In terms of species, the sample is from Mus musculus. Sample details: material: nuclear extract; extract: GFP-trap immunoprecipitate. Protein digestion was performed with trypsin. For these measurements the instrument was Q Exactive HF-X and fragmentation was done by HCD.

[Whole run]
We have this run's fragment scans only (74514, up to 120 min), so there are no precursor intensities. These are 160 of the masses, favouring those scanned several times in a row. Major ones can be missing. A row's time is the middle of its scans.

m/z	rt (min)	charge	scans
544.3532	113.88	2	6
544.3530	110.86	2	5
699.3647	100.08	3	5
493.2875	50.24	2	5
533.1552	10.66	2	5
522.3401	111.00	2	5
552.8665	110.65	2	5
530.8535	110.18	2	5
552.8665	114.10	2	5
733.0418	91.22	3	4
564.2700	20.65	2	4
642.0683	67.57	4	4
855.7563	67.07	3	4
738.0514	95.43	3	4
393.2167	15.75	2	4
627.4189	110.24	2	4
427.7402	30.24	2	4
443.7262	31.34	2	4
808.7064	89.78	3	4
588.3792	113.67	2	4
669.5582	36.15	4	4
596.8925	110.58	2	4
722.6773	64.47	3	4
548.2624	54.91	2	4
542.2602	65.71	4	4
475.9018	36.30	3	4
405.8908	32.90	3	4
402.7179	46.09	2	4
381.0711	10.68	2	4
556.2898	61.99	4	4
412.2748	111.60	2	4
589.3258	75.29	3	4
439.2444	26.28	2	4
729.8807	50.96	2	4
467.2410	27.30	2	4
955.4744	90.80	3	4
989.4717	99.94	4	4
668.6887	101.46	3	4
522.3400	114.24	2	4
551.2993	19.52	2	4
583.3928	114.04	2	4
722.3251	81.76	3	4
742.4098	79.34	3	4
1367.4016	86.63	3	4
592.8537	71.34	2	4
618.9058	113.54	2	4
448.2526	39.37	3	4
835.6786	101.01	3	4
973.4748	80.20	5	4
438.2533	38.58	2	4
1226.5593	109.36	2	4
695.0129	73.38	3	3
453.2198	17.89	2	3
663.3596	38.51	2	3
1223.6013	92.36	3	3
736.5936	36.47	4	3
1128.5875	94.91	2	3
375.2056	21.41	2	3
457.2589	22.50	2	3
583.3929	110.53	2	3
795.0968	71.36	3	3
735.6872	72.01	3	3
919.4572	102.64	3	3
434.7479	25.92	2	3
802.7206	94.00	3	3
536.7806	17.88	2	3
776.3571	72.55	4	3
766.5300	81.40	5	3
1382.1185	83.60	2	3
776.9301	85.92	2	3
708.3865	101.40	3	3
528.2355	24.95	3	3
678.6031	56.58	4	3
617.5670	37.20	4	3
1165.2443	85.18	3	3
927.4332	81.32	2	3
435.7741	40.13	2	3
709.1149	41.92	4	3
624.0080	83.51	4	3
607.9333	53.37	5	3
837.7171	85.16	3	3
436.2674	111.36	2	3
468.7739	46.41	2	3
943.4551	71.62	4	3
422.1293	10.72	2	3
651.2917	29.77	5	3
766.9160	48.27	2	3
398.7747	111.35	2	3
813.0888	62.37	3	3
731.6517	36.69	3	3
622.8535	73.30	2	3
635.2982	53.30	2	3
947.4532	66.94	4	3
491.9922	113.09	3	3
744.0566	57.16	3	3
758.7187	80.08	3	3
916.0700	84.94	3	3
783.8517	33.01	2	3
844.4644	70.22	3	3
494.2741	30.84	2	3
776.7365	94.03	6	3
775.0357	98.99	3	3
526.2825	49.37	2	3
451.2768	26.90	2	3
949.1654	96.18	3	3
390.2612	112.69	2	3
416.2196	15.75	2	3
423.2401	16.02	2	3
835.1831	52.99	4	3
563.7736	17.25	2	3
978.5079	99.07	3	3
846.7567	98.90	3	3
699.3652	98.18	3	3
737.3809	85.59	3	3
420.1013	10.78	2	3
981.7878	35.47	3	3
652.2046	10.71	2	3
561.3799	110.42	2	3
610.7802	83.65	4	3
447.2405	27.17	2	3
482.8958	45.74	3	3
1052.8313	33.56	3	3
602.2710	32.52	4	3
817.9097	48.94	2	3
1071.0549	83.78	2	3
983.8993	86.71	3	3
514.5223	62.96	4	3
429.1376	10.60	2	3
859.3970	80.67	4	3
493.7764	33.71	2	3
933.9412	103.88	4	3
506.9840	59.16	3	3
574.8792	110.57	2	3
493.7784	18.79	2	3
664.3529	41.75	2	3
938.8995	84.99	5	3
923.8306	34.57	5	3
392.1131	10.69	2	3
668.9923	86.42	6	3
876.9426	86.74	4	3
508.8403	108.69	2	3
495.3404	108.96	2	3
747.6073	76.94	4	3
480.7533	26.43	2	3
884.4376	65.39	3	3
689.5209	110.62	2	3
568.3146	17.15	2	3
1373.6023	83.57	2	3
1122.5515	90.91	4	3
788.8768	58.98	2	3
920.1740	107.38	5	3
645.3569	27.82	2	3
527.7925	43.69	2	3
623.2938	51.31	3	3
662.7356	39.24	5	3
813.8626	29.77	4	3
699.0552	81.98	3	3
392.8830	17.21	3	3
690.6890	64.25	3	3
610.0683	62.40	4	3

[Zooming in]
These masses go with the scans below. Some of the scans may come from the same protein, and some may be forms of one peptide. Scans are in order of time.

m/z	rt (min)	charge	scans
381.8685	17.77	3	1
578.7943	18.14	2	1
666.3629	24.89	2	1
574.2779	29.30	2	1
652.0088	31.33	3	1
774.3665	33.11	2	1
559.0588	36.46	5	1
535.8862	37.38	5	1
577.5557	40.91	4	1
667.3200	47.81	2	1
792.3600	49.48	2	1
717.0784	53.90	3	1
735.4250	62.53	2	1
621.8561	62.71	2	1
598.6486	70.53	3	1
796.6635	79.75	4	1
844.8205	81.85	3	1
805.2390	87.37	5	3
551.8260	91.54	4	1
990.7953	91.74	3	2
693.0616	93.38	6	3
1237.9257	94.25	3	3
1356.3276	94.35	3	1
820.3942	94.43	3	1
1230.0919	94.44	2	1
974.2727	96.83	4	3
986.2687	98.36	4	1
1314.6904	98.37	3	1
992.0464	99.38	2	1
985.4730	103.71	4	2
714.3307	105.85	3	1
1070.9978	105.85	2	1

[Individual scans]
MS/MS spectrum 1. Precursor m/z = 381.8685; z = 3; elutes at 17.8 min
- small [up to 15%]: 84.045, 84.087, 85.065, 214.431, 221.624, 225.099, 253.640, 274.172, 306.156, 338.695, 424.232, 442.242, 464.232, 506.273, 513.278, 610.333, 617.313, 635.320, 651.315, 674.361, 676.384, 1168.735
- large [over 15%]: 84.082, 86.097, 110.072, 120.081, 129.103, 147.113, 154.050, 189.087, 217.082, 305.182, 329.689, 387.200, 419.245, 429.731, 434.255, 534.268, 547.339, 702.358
Explained peaks:
84.045,imm E-H2O
84.082,imm K-NH3
110.072,imm H
120.081,imm F
129.103,y1-H2O
147.113,y1
221.624,y4++
305.182,y3
306.156,int. PAH
387.200,b3
424.232,y4-H2O
442.242,y4
506.273,a4
513.278,y5
534.268,b4
610.333,y6
674.361,a6
702.358,b6
Proposed sequence: TREFPAHSAK, probability 0.99
From: THO complex subunit 3 (Thoc3, Q8VE80)

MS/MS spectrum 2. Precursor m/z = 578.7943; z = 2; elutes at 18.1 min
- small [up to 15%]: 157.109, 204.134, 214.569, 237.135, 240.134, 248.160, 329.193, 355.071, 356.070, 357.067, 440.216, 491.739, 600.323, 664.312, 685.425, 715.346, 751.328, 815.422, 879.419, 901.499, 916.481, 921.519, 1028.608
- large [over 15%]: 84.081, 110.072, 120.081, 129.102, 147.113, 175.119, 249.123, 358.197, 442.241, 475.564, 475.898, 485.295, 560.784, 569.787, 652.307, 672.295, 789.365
Explained peaks:
157.109,y1-H2O
175.119,y1
329.193,y3
442.241,b4
485.295,y4
491.739,b9++
569.787,parent-H2O++
600.323,y5
672.295,b6
715.346,y6
Proposed sequence: RGLDDDRGPR, probability 0.99
From: Eukaryotic translation initiation factor 3 subunit A (Eif3a, P23116)

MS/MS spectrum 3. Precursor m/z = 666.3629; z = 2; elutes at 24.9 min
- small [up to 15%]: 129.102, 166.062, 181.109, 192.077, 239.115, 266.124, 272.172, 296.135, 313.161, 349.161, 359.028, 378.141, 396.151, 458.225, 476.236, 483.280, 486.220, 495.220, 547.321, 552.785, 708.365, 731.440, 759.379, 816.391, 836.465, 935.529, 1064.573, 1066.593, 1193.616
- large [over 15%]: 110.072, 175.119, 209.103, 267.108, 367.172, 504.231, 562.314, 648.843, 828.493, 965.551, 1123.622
Explained peaks:
110.072,imm H
175.119,y1
181.109,a2
209.103,b2
239.115,int. TH
266.124,b3
296.135,int. HGT
349.161,b4-H2O
367.172,b4
476.236,a5
483.280,y9++
486.220,b5-H2O
504.231,b5
547.321,y5
562.314,y11++
731.440,y7
828.493,y8
965.551,y9
1066.593,y10
1123.622,y11
Proposed sequence: AHGTHPAISTLAR, probability 0.99
From: Dedicator of cytokinesis protein 6 (Dock6, Q8VDR9)
Likely co-fragmented peptide: HEEVKELYQR, charge 2, m/z 665.84; its peaks: b2 267.108, b3 396.151, b4 495.220, y5 708.365, y6 836.465, y7 935.529, y8 1064.573, y9 1193.616

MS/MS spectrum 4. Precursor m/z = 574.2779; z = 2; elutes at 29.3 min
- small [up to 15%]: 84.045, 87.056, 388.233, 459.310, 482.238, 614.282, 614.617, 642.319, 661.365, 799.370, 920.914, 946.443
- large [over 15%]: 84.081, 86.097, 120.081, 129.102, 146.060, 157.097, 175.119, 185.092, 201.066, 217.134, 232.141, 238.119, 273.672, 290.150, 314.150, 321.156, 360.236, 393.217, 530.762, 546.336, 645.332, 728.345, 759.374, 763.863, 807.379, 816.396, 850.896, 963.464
Explained peaks:
84.045,imm E-H2O
87.056,imm N
120.081,imm F
157.097,a2
175.119,y1
185.092,b2
314.150,b3-H2O
388.233,y3
482.238,y8++
530.762,y9++
645.332,y5
759.374,y6
799.370,y7-NH3
816.396,y7
946.443,y8-NH3
963.464,y8
Proposed sequence: SPFGNQENVR, probability 0.99
From: Dedicator of cytokinesis protein 6 (Dock6, Q8VDR9)

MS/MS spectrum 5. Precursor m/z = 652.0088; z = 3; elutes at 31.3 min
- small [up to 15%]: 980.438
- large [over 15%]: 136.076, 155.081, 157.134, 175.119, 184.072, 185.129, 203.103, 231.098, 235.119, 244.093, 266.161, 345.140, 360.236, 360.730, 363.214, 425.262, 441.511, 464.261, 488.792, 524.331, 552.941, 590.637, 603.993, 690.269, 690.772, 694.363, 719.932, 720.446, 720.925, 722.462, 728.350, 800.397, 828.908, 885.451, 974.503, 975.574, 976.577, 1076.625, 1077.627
Explained peaks:
136.076,imm Y
157.134,a2
175.119,y1
185.129,b2
552.941,y13+++
590.637,y14+++
694.363,y10++
800.397,y12++
828.908,y13++
885.451,y14++
Proposed sequence: ALIGPDQKEYHRELER, probability 0.90
From: Dedicator of cytokinesis protein 6 (Dock6, Q8VDR9)

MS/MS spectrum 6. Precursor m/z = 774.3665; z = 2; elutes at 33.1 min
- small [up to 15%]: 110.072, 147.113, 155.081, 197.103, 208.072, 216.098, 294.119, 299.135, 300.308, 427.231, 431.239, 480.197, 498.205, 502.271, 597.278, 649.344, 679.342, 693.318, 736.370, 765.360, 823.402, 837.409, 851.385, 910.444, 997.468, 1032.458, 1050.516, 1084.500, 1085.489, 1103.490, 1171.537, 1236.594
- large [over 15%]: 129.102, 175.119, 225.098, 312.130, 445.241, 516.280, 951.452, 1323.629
Explained peaks:
110.072,imm H
129.102,y1-H2O
147.113,y1
155.081,int. PG
197.103,a2
225.098,b2
294.119,b3-H2O
299.135,int. PGGS
312.130,b3
427.231,y5-H2O
445.241,y5
480.197,b4-H2O
498.205,b4
516.280,y6
597.278,b5
679.342,y7
765.360,parent-H2O++
837.409,y9
851.385,b8-H2O
951.452,y10
1032.458,b9
1050.516,y11
1085.489,b10-H2O
1103.490,b10
1236.594,y12
1323.629,y13
Proposed sequence: SHSWVNSAYAPGGSK, probability 0.99
From: Dedicator of cytokinesis protein 6 (Dock6, Q8VDR9)

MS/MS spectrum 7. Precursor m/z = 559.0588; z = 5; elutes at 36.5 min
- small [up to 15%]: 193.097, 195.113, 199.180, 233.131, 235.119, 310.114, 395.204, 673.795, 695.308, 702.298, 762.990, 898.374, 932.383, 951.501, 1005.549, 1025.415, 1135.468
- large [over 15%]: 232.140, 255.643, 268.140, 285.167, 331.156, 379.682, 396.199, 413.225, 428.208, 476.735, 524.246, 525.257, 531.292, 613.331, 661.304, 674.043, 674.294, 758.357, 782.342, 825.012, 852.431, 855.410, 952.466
Explained peaks: -
Proposed sequence: unidentified

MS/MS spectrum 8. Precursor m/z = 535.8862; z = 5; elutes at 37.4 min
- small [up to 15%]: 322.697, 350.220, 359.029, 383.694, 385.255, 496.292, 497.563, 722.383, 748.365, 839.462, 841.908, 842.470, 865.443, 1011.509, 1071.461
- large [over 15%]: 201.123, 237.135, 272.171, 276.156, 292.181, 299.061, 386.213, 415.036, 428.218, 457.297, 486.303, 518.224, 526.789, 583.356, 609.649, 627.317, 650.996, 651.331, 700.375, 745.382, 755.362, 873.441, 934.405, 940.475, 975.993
Explained peaks:
272.171,y2
292.181,y5++
385.255,y3
386.213,b7-H2O++
486.303,y4
583.356,y5
627.317,b18+++
650.996,b19+++
651.331,b19+++ 13C
940.475,b18++
975.993,b19++
1011.509,b20++
Proposed sequence: AVVHEPREGPEPRPEGAAAAAPTLPR, probability 0.90
From: Krueppel-like factor 13 (Klf13, Q9JJZ6)

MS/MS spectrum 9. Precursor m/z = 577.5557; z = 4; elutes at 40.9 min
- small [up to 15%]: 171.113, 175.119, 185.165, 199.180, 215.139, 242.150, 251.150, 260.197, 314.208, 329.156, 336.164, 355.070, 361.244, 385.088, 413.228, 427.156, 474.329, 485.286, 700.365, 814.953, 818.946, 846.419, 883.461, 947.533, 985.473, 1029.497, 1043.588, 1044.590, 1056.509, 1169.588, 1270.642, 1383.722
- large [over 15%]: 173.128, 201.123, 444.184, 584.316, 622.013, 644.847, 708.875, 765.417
Explained peaks:
175.119,y1
329.156,b3
336.164,b6++
427.156,b4-NH3
444.184,b4
622.013,y16+++
818.946,y14++
1043.588,y9
1044.590,y9 13C
Proposed sequence: RGDDARPGPWRPFVKPGGWR, probability 0.90
From: Eukaryotic translation initiation factor 3 subunit A (Eif3a, P23116)

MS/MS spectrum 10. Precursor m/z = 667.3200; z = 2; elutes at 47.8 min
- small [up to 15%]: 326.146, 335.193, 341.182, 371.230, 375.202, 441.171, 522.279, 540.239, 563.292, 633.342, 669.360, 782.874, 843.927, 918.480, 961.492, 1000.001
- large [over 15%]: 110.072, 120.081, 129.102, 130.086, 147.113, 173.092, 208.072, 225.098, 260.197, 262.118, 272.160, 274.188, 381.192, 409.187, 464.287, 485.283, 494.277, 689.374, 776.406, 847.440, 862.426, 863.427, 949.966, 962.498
Explained peaks: -
Proposed sequence: no confident match

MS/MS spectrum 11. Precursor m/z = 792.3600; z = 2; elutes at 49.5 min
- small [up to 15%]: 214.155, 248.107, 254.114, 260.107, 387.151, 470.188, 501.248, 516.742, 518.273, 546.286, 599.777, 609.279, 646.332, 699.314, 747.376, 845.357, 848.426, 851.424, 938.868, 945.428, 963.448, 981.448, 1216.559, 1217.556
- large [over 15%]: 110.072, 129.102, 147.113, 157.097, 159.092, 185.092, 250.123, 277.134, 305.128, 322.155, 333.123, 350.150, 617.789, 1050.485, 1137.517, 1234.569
Explained peaks:
129.102,y1-H2O
147.113,y1
157.097,int. PS-CO
159.092,imm W
185.092,int. PS
322.155,a2
350.150,b2
387.151,int. PSSD
501.248,y4-NH3
516.742,y9-H2O++
518.273,y4
609.279,y11-NH3++
617.789,y11++
646.332,y5
699.314,y12++
747.376,y6
848.426,y7
963.448,y8
1050.485,y9
1137.517,y10
1216.559,y11-H2O
1217.556,y11-H2O 13C
1234.569,y11
Proposed sequence: WYPSSDTTQQGWK, probability 0.99
From: RNA-binding protein with multiple splicing 2 (Rbpms2, Q8VC52)

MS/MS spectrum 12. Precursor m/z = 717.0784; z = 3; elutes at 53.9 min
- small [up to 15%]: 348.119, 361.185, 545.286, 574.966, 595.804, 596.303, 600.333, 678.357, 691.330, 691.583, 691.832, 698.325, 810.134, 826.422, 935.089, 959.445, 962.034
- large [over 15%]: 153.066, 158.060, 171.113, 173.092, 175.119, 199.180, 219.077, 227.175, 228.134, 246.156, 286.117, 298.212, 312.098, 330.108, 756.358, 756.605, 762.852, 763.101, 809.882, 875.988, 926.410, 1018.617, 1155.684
Explained peaks:
175.119,y1
199.180,a2
227.175,b2
246.156,y2
298.212,b3
596.303,int. PNPTSV
875.988,y17++
962.034,y19++
1018.617,y10
1155.684,y11
Proposed sequence: LIATPNPTSVHPALGAHLIAR, probability 0.90
From: RNA-binding protein with multiple splicing 2 (Rbpms2, Q8VC52)

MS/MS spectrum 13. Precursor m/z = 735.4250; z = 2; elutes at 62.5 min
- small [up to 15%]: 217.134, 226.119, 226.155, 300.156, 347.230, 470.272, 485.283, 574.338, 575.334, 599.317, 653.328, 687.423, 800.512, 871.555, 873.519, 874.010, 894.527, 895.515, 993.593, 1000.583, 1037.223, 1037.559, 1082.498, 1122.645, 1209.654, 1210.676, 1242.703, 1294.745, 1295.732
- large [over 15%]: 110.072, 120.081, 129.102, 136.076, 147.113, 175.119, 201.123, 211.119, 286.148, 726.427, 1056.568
Explained peaks:
175.119,y1
211.119,b2-NH3
286.148,y3-NH3
470.272,b4
574.338,y6
575.334,b11-H2O++
599.317,b5
653.328,b6-NH3
687.423,y7
726.427,parent-H2O++
800.512,y8
1000.583,y10
1037.559,b10-NH3
1242.703,y12
1295.732,b13
Proposed sequence: ARLEEAILGTIGAR, probability 0.99
From: Dedicator of cytokinesis protein 6 (Dock6, Q8VDR9)

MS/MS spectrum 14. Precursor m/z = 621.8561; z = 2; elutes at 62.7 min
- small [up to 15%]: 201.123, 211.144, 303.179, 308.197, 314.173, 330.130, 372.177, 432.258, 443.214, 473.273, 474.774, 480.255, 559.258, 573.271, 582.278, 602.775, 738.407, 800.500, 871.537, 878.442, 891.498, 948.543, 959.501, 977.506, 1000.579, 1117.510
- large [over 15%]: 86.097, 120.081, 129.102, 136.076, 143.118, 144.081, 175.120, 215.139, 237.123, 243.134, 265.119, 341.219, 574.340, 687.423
Compared with scan 13, this peptide measures about 227.14 Da lighter. The peaks in common include that scan's y1, y7, y8 and y10. Shifted by that mass: scan 13's b4 to 243.134 (b2 here), b5 to 372.177 (b3 here).
Explained peaks:
86.097,imm L/I
175.120,y1
215.139,a2
243.134,b2
303.179,y3
314.173,int. EAI
330.130,int. EEA
372.177,b3
443.214,b4
687.423,y7
800.500,y8
871.537,y9
1000.579,y10
Proposed sequence: LEEAILGTIGAR, probability 0.99
From: Dedicator of cytokinesis protein 6 (Dock6, Q8VDR9)

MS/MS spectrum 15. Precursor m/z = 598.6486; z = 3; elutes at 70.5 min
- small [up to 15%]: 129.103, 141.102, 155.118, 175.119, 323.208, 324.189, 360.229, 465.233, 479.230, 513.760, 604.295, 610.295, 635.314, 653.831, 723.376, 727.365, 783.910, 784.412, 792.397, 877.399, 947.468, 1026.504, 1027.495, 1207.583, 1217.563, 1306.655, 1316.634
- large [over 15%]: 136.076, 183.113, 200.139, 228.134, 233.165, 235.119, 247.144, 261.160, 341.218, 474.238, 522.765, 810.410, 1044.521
Explained peaks:
136.076,imm Y
175.119,y1
200.139,a2
228.134,b2
233.165,int. LF-CO
235.119,int. PH
247.144,int. FV
261.160,int. LF
323.208,b3-H2O
324.189,b3-NH3
341.218,b3
360.229,int. LFV
465.233,y8-H2O++
474.238,y8++
479.230,y4-NH3
513.760,y9-H2O++
522.765,y9++
604.295,y10++
610.295,y5
653.831,y11++
723.376,y6
727.365,y12++
783.910,y13++
784.412,y13++ 13C
792.397,y7-H2O
810.410,y7
947.468,y8
1026.504,y9-H2O
1027.495,y9-NH3
1044.521,y9
1207.583,y10
1306.655,y11
Proposed sequence: NLLFVYPHSLNFSSR, probability 0.99
From: Dedicator of cytokinesis protein 6 (Dock6, Q8VDR9)

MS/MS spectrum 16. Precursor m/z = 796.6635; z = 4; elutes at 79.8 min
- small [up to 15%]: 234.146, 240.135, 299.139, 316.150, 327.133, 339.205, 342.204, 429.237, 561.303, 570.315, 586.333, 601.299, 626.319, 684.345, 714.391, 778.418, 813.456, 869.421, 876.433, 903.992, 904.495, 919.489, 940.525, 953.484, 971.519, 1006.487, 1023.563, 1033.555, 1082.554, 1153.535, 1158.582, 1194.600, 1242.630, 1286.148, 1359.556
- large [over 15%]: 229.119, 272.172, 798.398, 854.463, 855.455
Explained peaks:
229.119,b2
272.172,y2
316.150,int. DIS
342.204,b3
429.237,b4
854.463,y7-H2O
Proposed sequence: LDISPAPENLHFCLSPDLLHVKPYPDPR, probability 0.60
From: Dedicator of cytokinesis protein 6 (Dock6, Q8VDR9), if the peptide is right

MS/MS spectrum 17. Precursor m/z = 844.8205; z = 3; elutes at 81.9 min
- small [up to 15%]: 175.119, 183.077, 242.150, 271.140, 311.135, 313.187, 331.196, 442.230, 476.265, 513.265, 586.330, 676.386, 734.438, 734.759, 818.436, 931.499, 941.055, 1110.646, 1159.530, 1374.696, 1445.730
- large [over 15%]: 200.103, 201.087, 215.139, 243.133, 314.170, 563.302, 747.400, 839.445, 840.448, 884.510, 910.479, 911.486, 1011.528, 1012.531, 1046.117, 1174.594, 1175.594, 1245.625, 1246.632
Explained peaks:
175.119,y1
183.077,b2-H2O
201.087,b2
313.187,int. ALQ
314.170,b3
442.230,b4
747.400,y7
818.436,y8
884.510,y16++
941.055,y17++
1046.117,y19++
Proposed sequence: EALQPLLTQRLPQLLAPSSTSLR, probability 0.90
From: Dedicator of cytokinesis protein 6 (Dock6, Q8VDR9)
Likely co-fragmented peptide: LEAQAYTAYLSGMLR, charge 2, m/z 843.93; its peaks: b2 243.133, y4 476.265, b5 513.265, y6 676.386, y7 839.445, y8 910.479, y9 1011.528, y10 1174.594, y11 1245.625

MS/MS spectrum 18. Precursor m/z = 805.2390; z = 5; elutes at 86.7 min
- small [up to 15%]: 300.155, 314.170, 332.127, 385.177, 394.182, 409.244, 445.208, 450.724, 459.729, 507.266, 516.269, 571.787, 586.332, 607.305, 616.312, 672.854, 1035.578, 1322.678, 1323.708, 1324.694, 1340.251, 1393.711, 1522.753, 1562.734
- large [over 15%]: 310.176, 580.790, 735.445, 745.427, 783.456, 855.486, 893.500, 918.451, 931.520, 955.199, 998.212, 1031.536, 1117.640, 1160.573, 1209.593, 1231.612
Explained peaks:
300.155,int. ALD
310.176,y2
314.170,int. LEA
332.127,int. LDC
394.182,b9-H2O++
409.244,y3
445.208,int. LDCI
450.724,b10-H2O++
459.729,b10++
507.266,b11-H2O++
516.269,b11++
571.787,b12-H2O++
580.790,b12++
607.305,b13-H2O++
616.312,b13++
672.854,b14++
735.445,y12++
745.427,y19+++
893.500,y23+++
918.451,b10
1031.536,b11
1035.578,y27+++
1117.640,y19++
1160.573,b12
1231.612,b13
1562.734,b16
Proposed sequence: KDGSASGTTLLEALDCILPPTRPTDKPLRLPLQDVYK, probability 0.90
From: Elongation factor 1-alpha 1 (Eef1a1, P10126)

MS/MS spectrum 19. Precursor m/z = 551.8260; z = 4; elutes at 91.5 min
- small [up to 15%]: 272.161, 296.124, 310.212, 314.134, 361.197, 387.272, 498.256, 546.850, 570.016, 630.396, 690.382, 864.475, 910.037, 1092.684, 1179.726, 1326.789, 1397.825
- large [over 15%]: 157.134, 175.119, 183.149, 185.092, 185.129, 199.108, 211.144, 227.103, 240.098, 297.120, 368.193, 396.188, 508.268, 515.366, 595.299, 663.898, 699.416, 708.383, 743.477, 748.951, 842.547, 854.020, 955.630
Explained peaks:
157.134,a2
175.119,y1
183.149,int. PL-CO
185.092,int. SP
185.129,b2
199.108,int. PE-CO
211.144,int. PL
227.103,int. PE
272.161,b3
296.124,int. SPE-H2O
310.212,int. PLV
314.134,int. SPE
387.272,y3
498.256,b5
515.366,y4
546.850,y9++
630.396,y5
663.898,y11++
690.382,b7-H2O
699.416,y12++
743.477,y6
748.951,y13++
842.547,y7
854.020,y15++
955.630,y8
1092.684,y9
1179.726,y10
1326.789,y11
1397.825,y12
Proposed sequence: LASPEPLVAFSHLVLDKLVR, probability 0.99
From: Dedicator of cytokinesis protein 6 (Dock6, Q8VDR9)

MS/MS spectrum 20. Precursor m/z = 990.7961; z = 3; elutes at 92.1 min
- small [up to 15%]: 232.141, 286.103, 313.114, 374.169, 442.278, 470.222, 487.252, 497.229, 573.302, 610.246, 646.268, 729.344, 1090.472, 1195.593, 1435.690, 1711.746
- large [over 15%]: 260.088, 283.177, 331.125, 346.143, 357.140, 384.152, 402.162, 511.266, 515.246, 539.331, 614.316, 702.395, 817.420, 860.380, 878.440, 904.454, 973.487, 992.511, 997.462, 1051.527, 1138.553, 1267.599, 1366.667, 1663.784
Explained peaks:
232.141,y2
260.088,b3
283.177,int. PGK
313.114,b4-H2O
331.125,b4
374.169,a5
384.152,b5-H2O
402.162,b5
442.278,y4
487.252,a6
515.246,b6
539.331,y5
614.316,b7
702.395,y6
729.344,b8
817.420,y7
904.454,y8
1051.527,y9
1138.553,y10
1267.599,y11
1366.667,y12
Proposed sequence: SGDAAIVDM(ox)VPGKPM(ox)CVESFSDYPPLGR, probability 0.90; SGDAAIVDMVP(ox)GKPM(ox)CVESFSDYPPLGR, probability 0.05
From: Elongation factor 1-alpha 1 (Eef1a1, P10126)

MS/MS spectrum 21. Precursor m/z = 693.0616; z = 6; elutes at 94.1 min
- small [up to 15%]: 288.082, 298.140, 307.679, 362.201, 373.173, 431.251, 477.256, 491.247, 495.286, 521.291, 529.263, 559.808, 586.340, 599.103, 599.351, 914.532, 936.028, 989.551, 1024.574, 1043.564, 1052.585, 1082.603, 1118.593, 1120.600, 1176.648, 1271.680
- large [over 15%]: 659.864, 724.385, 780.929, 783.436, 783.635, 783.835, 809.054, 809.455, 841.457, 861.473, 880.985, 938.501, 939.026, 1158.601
Explained peaks: -
Proposed sequence: no peptide assigned

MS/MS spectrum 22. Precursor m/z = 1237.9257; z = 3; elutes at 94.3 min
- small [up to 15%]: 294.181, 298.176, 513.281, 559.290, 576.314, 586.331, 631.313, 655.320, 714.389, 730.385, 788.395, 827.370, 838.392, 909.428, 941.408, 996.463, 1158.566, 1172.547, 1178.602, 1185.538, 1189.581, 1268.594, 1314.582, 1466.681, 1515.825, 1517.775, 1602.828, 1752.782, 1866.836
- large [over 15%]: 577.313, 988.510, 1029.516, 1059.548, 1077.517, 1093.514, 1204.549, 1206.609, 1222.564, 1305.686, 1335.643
Explained peaks:
294.181,y2
298.176,int. PIS
559.290,b5-NH3
576.314,b5
577.313,y4
631.313,int. PDTVAF
655.320,int. PISGWN
788.395,b7
838.392,y6
909.428,y7
988.510,b9
996.463,y8
1029.516,y9-CH4SO
1059.548,b10
1093.514,y9
1158.566,y10-CH4SO
1189.581,b11-NH3
1204.549,y10-H2O
1206.609,b11
1222.564,y10
1305.686,b12
1335.643,y11
1466.681,y12
1515.825,b14
1752.782,y15
Proposed sequence: KIGYNPDTVAFVPISGWNGDNMLEPSANM(ox)PWFK, probability 0.99
From: Elongation factor 1-alpha 1 (Eef1a1, P10126)

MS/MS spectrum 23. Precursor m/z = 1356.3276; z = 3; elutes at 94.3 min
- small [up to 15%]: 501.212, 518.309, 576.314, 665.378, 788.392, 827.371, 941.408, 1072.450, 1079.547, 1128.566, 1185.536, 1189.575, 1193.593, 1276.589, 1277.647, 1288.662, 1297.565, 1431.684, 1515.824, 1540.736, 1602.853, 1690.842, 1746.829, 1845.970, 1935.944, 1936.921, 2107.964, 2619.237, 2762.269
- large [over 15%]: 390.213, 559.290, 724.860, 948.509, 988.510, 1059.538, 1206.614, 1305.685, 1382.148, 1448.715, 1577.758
Against scan 22, this peptide measures about 355.21 Da heavier. Shared peaks include that scan's b5, b7, b9, b10, b11, b12 and b14. Moved by the same mass: that scan's y6 to 1193.593 (y9 here), y9 to 1448.715 (y12 here), y10 to 1577.758 (y13 here), y11 to 1690.842 (y14 here), y15 to 2107.964 (y18 here).
Explained peaks:
390.213,y3
501.212,int. PSANM
518.309,y4
559.290,b5-NH3
576.314,b5
665.378,y5
724.860,y12++
788.392,b7
948.509,y7
988.510,b9
1059.538,b10
1079.547,y8
1193.593,y9
1206.614,b11
1276.589,y22++
1288.662,b12-NH3
1305.685,b12
1431.684,y12-NH3
1448.715,y12
1515.824,b14
1577.758,y13
1602.853,b15
1690.842,y14
1845.970,b17
2107.964,y18
2619.237,b24
2762.269,y24
Proposed sequence: KIGYNPDTVAFVPISGWNGDNMLEPSANMPWFKGWK, probability 0.99
From: Elongation factor 1-alpha 1 (Eef1a1, P10126)

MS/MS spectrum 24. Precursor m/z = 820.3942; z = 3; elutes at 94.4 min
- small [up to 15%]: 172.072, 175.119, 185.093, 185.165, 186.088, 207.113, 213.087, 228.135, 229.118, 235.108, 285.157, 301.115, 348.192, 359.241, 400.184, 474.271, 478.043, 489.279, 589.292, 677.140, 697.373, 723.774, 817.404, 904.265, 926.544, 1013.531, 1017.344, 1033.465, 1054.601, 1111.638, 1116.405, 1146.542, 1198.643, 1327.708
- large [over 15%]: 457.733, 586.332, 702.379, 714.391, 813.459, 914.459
Explained peaks:
172.072,int. GN
175.119,y1
185.093,int. PD-CO
186.088,int. GQ
207.113,a2
213.087,int. PD
228.135,int. NL
229.118,int. DI
235.108,b2
285.157,int. LGN
301.115,int. DGQ
348.192,b3
359.241,y3
400.184,int. LGND
457.733,y8++
474.271,y4
589.292,y5
702.379,y6
817.404,y7
914.459,y8
1013.531,y9
1033.465,b10
1146.542,b11
Proposed sequence: SFLGNDDIGNLDGQVPDLDDLAR, probability 0.75

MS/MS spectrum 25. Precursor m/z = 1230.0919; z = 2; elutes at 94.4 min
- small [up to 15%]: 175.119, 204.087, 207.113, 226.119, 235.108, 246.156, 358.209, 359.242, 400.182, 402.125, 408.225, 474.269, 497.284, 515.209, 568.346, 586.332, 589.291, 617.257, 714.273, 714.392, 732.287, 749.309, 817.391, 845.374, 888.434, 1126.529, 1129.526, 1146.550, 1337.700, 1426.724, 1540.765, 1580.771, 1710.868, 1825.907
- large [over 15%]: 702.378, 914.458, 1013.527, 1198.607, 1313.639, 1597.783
Explained peaks:
175.119,y1
207.113,a2
235.108,b2
246.156,y2
359.242,y3
400.182,int. LGND
402.125,int. GNDD
474.269,y4
589.291,y5
617.257,b6-NH3
702.378,y6
732.287,b7-NH3
749.309,b7
845.374,b8-NH3
914.458,y8
1013.527,y9
1129.526,b11-NH3
1146.550,b11
1198.607,y11
1313.639,y12
1426.724,y13
1540.765,y14
1580.771,y15-NH3
1597.783,y15
1710.868,y16
1825.907,y17
Proposed sequence: SFLGNDDIGNLDGQVPDLDDLAR, probability 0.75

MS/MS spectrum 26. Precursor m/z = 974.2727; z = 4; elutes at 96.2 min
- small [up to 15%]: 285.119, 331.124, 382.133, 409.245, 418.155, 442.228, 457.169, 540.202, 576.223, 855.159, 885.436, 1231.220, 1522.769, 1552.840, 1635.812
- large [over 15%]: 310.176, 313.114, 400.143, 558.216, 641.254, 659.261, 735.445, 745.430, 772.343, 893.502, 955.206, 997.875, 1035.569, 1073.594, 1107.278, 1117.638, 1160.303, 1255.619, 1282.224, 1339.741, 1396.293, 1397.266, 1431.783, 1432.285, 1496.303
Against scan 18, this peptide measures about 128.10 Da lighter. The peaks in common include scan 18's y2, y3, y12++, y19++, y19+++, y23+++ and y27+++.
Explained peaks:
310.176,y2
313.114,b4-H2O
331.124,b4
400.143,b5-H2O
409.245,y3
418.155,b5
442.228,int. PTDK
457.169,b6-H2O
558.216,b7-H2O
576.223,b7
659.261,b8-H2O
735.445,y12++
745.430,y19+++
772.343,b9-H2O
855.159,y22+++
885.436,b10-H2O
893.502,y23+++
997.875,y26+++
1035.569,y27+++
1117.638,y19++
1282.224,y22++
1339.741,y23++
1396.293,y24++
1431.783,y25++
1432.285,y25++ 13C
1496.303,y26++
1552.840,y27++
Proposed sequence: DGSASGTTLLEALDCILPPTRPTDKPLRLPLQDVYK, probability 0.90
From: Elongation factor 1-alpha 1 (Eef1a1, P10126)

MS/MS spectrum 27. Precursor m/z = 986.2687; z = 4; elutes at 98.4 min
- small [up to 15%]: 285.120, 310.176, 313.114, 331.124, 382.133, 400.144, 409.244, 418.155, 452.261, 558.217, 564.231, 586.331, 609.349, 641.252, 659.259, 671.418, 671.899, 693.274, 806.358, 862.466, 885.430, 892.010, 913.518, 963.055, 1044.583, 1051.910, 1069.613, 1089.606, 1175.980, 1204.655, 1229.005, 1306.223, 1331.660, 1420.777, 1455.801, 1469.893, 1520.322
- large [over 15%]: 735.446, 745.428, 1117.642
Explained peaks:
310.176,y2
313.114,b4-H2O
331.124,b4
400.144,b5-H2O
409.244,y3
418.155,b5
452.261,int. PPTR
558.217,b7-H2O
659.259,b8-H2O
735.446,y12++
745.428,y19+++
862.466,y7
885.430,b10-H2O
892.010,y15++
1117.642,y19++
1204.655,y32+++
1306.223,y22++
1455.801,y25++
1469.893,y12
1520.322,y26++
Proposed sequence: DGSASGTTLLEALDC(triox)ILPPTRPTDKPLRLPLQDVYK, probability 0.40
From: Elongation factor 1-alpha 1 (Eef1a1, P10126), if the peptide is right

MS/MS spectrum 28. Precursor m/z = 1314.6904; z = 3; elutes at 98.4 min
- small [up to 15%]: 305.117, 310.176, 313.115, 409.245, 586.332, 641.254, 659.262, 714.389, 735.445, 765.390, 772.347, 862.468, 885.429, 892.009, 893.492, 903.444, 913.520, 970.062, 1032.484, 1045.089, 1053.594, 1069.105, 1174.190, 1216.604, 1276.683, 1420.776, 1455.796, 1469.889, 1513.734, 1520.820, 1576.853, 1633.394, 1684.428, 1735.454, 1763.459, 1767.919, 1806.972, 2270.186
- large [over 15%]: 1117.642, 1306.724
Explained peaks:
310.176,y2
313.115,b4-H2O
409.245,y3
659.262,b8-H2O
735.445,y12++
772.347,b9-H2O
862.468,y7
885.429,b10-H2O
892.009,y15++
903.444,b10
970.062,y16++
1032.484,b11
1069.105,y18++
1117.642,y19++
1174.190,y20++
1216.604,b13
1455.796,y25++
1469.889,y12
1576.853,y27++
1633.394,y28++
Proposed sequence: DGSASGTTLLEALDC(triox)ILPPTRPTDKPLRLPLQDVYK, probability 0.35
From: Elongation factor 1-alpha 1 (Eef1a1, P10126), if the peptide is right

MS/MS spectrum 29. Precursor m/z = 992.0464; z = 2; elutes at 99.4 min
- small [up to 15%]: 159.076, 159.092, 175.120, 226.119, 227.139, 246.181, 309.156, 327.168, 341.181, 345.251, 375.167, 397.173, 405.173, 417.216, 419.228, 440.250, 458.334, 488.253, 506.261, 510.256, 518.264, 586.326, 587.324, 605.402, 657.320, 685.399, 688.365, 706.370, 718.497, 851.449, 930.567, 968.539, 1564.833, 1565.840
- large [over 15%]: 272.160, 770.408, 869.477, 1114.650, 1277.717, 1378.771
Explained peaks:
159.076,b2
246.181,y2
272.160,b3
345.251,y3
397.173,int. PSPD
419.228,b4
458.334,y4
488.253,b5-H2O
506.261,b5
510.256,int. PSPDI
586.326,int. PDIFL
587.324,b6-H2O
605.402,y5
657.320,int. PSPDIF
688.365,b7-H2O
706.370,b7
930.567,y8
1114.650,y10
1277.717,y11
1378.771,y12
Proposed sequence: SAIFSVTYPSPDIFLVVK, probability 0.99
From: Dedicator of cytokinesis protein 6 (Dock6, Q8VDR9)

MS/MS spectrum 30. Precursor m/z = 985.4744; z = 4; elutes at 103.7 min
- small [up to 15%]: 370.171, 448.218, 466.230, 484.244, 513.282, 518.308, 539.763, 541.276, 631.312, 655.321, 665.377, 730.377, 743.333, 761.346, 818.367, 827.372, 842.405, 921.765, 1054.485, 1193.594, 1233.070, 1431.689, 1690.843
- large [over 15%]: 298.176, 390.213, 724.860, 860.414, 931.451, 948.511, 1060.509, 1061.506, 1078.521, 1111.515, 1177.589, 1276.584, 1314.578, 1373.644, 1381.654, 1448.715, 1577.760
Relative to scan 23, the neutral mass is about 128.09 Da lighter. Shared peaks include scan 23's y5, y7, y9, y12, y12++, y13, y14 and y22++. Shifted by that mass: scan 23's b5 to 448.218 (b4 here), b9 to 860.414 (b8 here), b10 to 931.451 (b9 here), b11 to 1078.521 (b10 here), b12 to 1177.589 (b11 here).
Explained peaks:
298.176,int. PIS
370.171,int. PSAN
390.213,y3
448.218,b4
484.244,int. PDTVA
518.308,y4
541.276,int. PISGW
631.312,int. PDTVAF
655.321,int. PISGWN
665.377,y5
724.860,y12++
743.333,b7-H2O
761.346,b7
842.405,b8-H2O
860.414,b8
931.451,b9
948.511,y7
1054.485,y18++
1060.509,b10-H2O
1061.506,b10-H2O 13C
1078.521,b10
1111.515,y19++
1177.589,b11
1193.594,y9
1233.070,y21++
1276.584,y22++
1381.654,y24++
1431.689,y12-NH3
1448.715,y12
1577.760,y13
1690.843,y14
Proposed sequence: IGYNPDTVAFVPISGWNGDNMLEPSANMPWFKGWK, probability 0.99
From: Elongation factor 1-alpha 1 (Eef1a1, P10126)

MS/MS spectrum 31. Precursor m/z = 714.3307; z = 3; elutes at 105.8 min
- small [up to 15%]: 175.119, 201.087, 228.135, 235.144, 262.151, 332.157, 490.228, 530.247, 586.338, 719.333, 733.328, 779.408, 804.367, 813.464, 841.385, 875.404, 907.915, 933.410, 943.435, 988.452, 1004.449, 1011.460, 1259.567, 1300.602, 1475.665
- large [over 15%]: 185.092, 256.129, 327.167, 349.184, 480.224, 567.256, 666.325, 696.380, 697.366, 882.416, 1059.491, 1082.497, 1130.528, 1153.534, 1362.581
Explained peaks:
175.119,y1
185.092,b2
201.087,int. AE
228.135,a3
256.129,b3
262.151,y2
327.167,b4
332.157,y3-NH3
349.184,y3
480.224,y4
490.228,b5
530.247,b10++
567.256,y5
666.325,y6
719.333,y13++
779.408,y7
841.385,b8
882.416,y8
907.915,y16++
943.435,y17++
988.452,b9
1011.460,y9
1059.491,b10
1082.497,y10
1130.528,b11
1153.534,y11
1259.567,b12
1300.602,y12
1362.581,b13
1475.665,b14
Proposed sequence: (ac)-AAAAYVDHFAAECLVSMSSR, probability 0.99
From: Krueppel-like factor 13 (Klf13, Q9JJZ6)

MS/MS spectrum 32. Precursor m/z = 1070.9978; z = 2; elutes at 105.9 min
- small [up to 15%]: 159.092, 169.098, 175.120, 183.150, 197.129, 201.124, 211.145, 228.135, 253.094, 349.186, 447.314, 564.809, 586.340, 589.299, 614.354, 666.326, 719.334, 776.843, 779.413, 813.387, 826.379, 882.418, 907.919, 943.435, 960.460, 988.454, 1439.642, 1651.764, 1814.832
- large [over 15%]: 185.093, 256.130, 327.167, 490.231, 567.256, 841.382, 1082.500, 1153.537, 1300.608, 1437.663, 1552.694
Same neutral mass as scan 31, at another charge and at about the same time. Recurring here: scan 31's y7, y8, y10, y11, y12, y13++, y16++ and y17++.
Explained peaks:
175.120,y1
185.093,b2
228.135,a3
253.094,int. DH
256.130,b3
327.167,b4
349.186,y3
490.231,b5
567.256,y5
589.299,b6
666.326,y6
719.334,y13++
776.843,y14++
779.413,y7
813.387,a8
826.379,y15++
841.382,b8
882.418,y8
907.919,y16++
943.435,y17++
960.460,a9
988.454,b9
1082.500,y10
1153.537,y11
1300.608,y12
1437.663,y13
1552.694,y14
1651.764,y15
1814.832,y16
Proposed sequence: (ac)-AAAAYVDHFAAECLVSMSSR, probability 0.99
From: Krueppel-like factor 13 (Klf13, Q9JJZ6)

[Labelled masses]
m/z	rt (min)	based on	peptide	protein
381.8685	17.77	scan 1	TREFPAHSAK	Thoc3
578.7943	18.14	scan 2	RGLDDDRGPR	Eif3a
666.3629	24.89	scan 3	AHGTHPAISTLAR	Dock6
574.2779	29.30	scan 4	SPFGNQENVR	Dock6
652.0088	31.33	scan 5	ALIGPDQKEYHRELER	Dock6
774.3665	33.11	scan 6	SHSWVNSAYAPGGSK	Dock6
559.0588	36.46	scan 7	no label	-
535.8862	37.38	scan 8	AVVHEPREGPEPRPEGAAAAAPTLPR	Klf13
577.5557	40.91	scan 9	RGDDARPGPWRPFVKPGGWR	Eif3a
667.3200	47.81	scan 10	no label	-
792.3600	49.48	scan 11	WYPSSDTTQQGWK	Rbpms2
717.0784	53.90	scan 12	LIATPNPTSVHPALGAHLIAR	Rbpms2
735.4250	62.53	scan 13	ARLEEAILGTIGAR	Dock6
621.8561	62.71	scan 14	LEEAILGTIGAR	Dock6
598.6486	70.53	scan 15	NLLFVYPHSLNFSSR	Dock6
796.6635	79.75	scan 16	LDISPAPENLHFCLSPDLLHVKPYPDPR (uncertain)	Dock6, if the peptide is right
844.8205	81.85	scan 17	EALQPLLTQRLPQLLAPSSTSLR	Dock6
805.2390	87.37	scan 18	KDGSASGTTLLEALDCILPPTRPTDKPLRLPLQDVYK	Eef1a1
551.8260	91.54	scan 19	LASPEPLVAFSHLVLDKLVR	Dock6
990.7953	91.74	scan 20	SGDAAIVDM(ox)VPGKPM(ox)CVESFSDYPPLGR (site uncertain)	Eef1a1
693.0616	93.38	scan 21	no label	-
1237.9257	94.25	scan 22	KIGYNPDTVAFVPISGWNGDNMLEPSANM(ox)PWFK	Eef1a1
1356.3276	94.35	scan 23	KIGYNPDTVAFVPISGWNGDNMLEPSANMPWFKGWK	Eef1a1
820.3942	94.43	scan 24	SFLGNDDIGNLDGQVPDLDDLAR (uncertain)	-
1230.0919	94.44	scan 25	SFLGNDDIGNLDGQVPDLDDLAR (uncertain)	-
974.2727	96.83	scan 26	DGSASGTTLLEALDCILPPTRPTDKPLRLPLQDVYK	Eef1a1
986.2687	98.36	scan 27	DGSASGTTLLEALDC(triox)ILPPTRPTDKPLRLPLQDVYK (only a guess)	Eef1a1, if the peptide is right
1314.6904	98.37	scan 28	DGSASGTTLLEALDC(triox)ILPPTRPTDKPLRLPLQDVYK (only a guess)	Eef1a1, if the peptide is right
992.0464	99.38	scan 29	SAIFSVTYPSPDIFLVVK	Dock6
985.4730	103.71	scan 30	IGYNPDTVAFVPISGWNGDNMLEPSANMPWFKGWK	Eef1a1
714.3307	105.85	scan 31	(ac)-AAAAYVDHFAAECLVSMSSR	Klf13
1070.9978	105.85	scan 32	(ac)-AAAAYVDHFAAECLVSMSSR	Klf13

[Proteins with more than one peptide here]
- Scans 2 and 9: 2 peptides of Eukaryotic translation initiation factor 3 subunit A (Eif3a, P23116). These scans cover residues 960-969 and 1121-1140 of its 1344 residues.
- Scans 3, 4, 5, 6, 13, 14, 15, 17, 19 and 29: 10 peptides of Dedicator of cytokinesis protein 6 (Dock6, Q8VDR9). These scans cover residues 311-341, 547-561, 764-783, 909-923, 1352-1365, 1376-1385, 2023-2038 and 2045-2067 of its 2080 residues. Scan 16 may belong here too.
- Scans 8, 31 and 32: 2 peptides of Krueppel-like factor 13 (Klf13, Q9JJZ6). These scans cover residues 2-47 of its 289 residues.
- Scans 11 and 12: 2 peptides of RNA-binding protein with multiple splicing 2 (Rbpms2, Q8VC52). These scans cover residues 111-131 and 189-201 of its 206 residues.
- Scans 18, 20, 22, 23, 26 and 30: 6 peptides of Elongation factor 1-alpha 1 (Eef1a1, P10126). These scans cover residues 180-215, 219-255 and 396-423 of its 462 residues. Scans 27 and 28 may belong here too.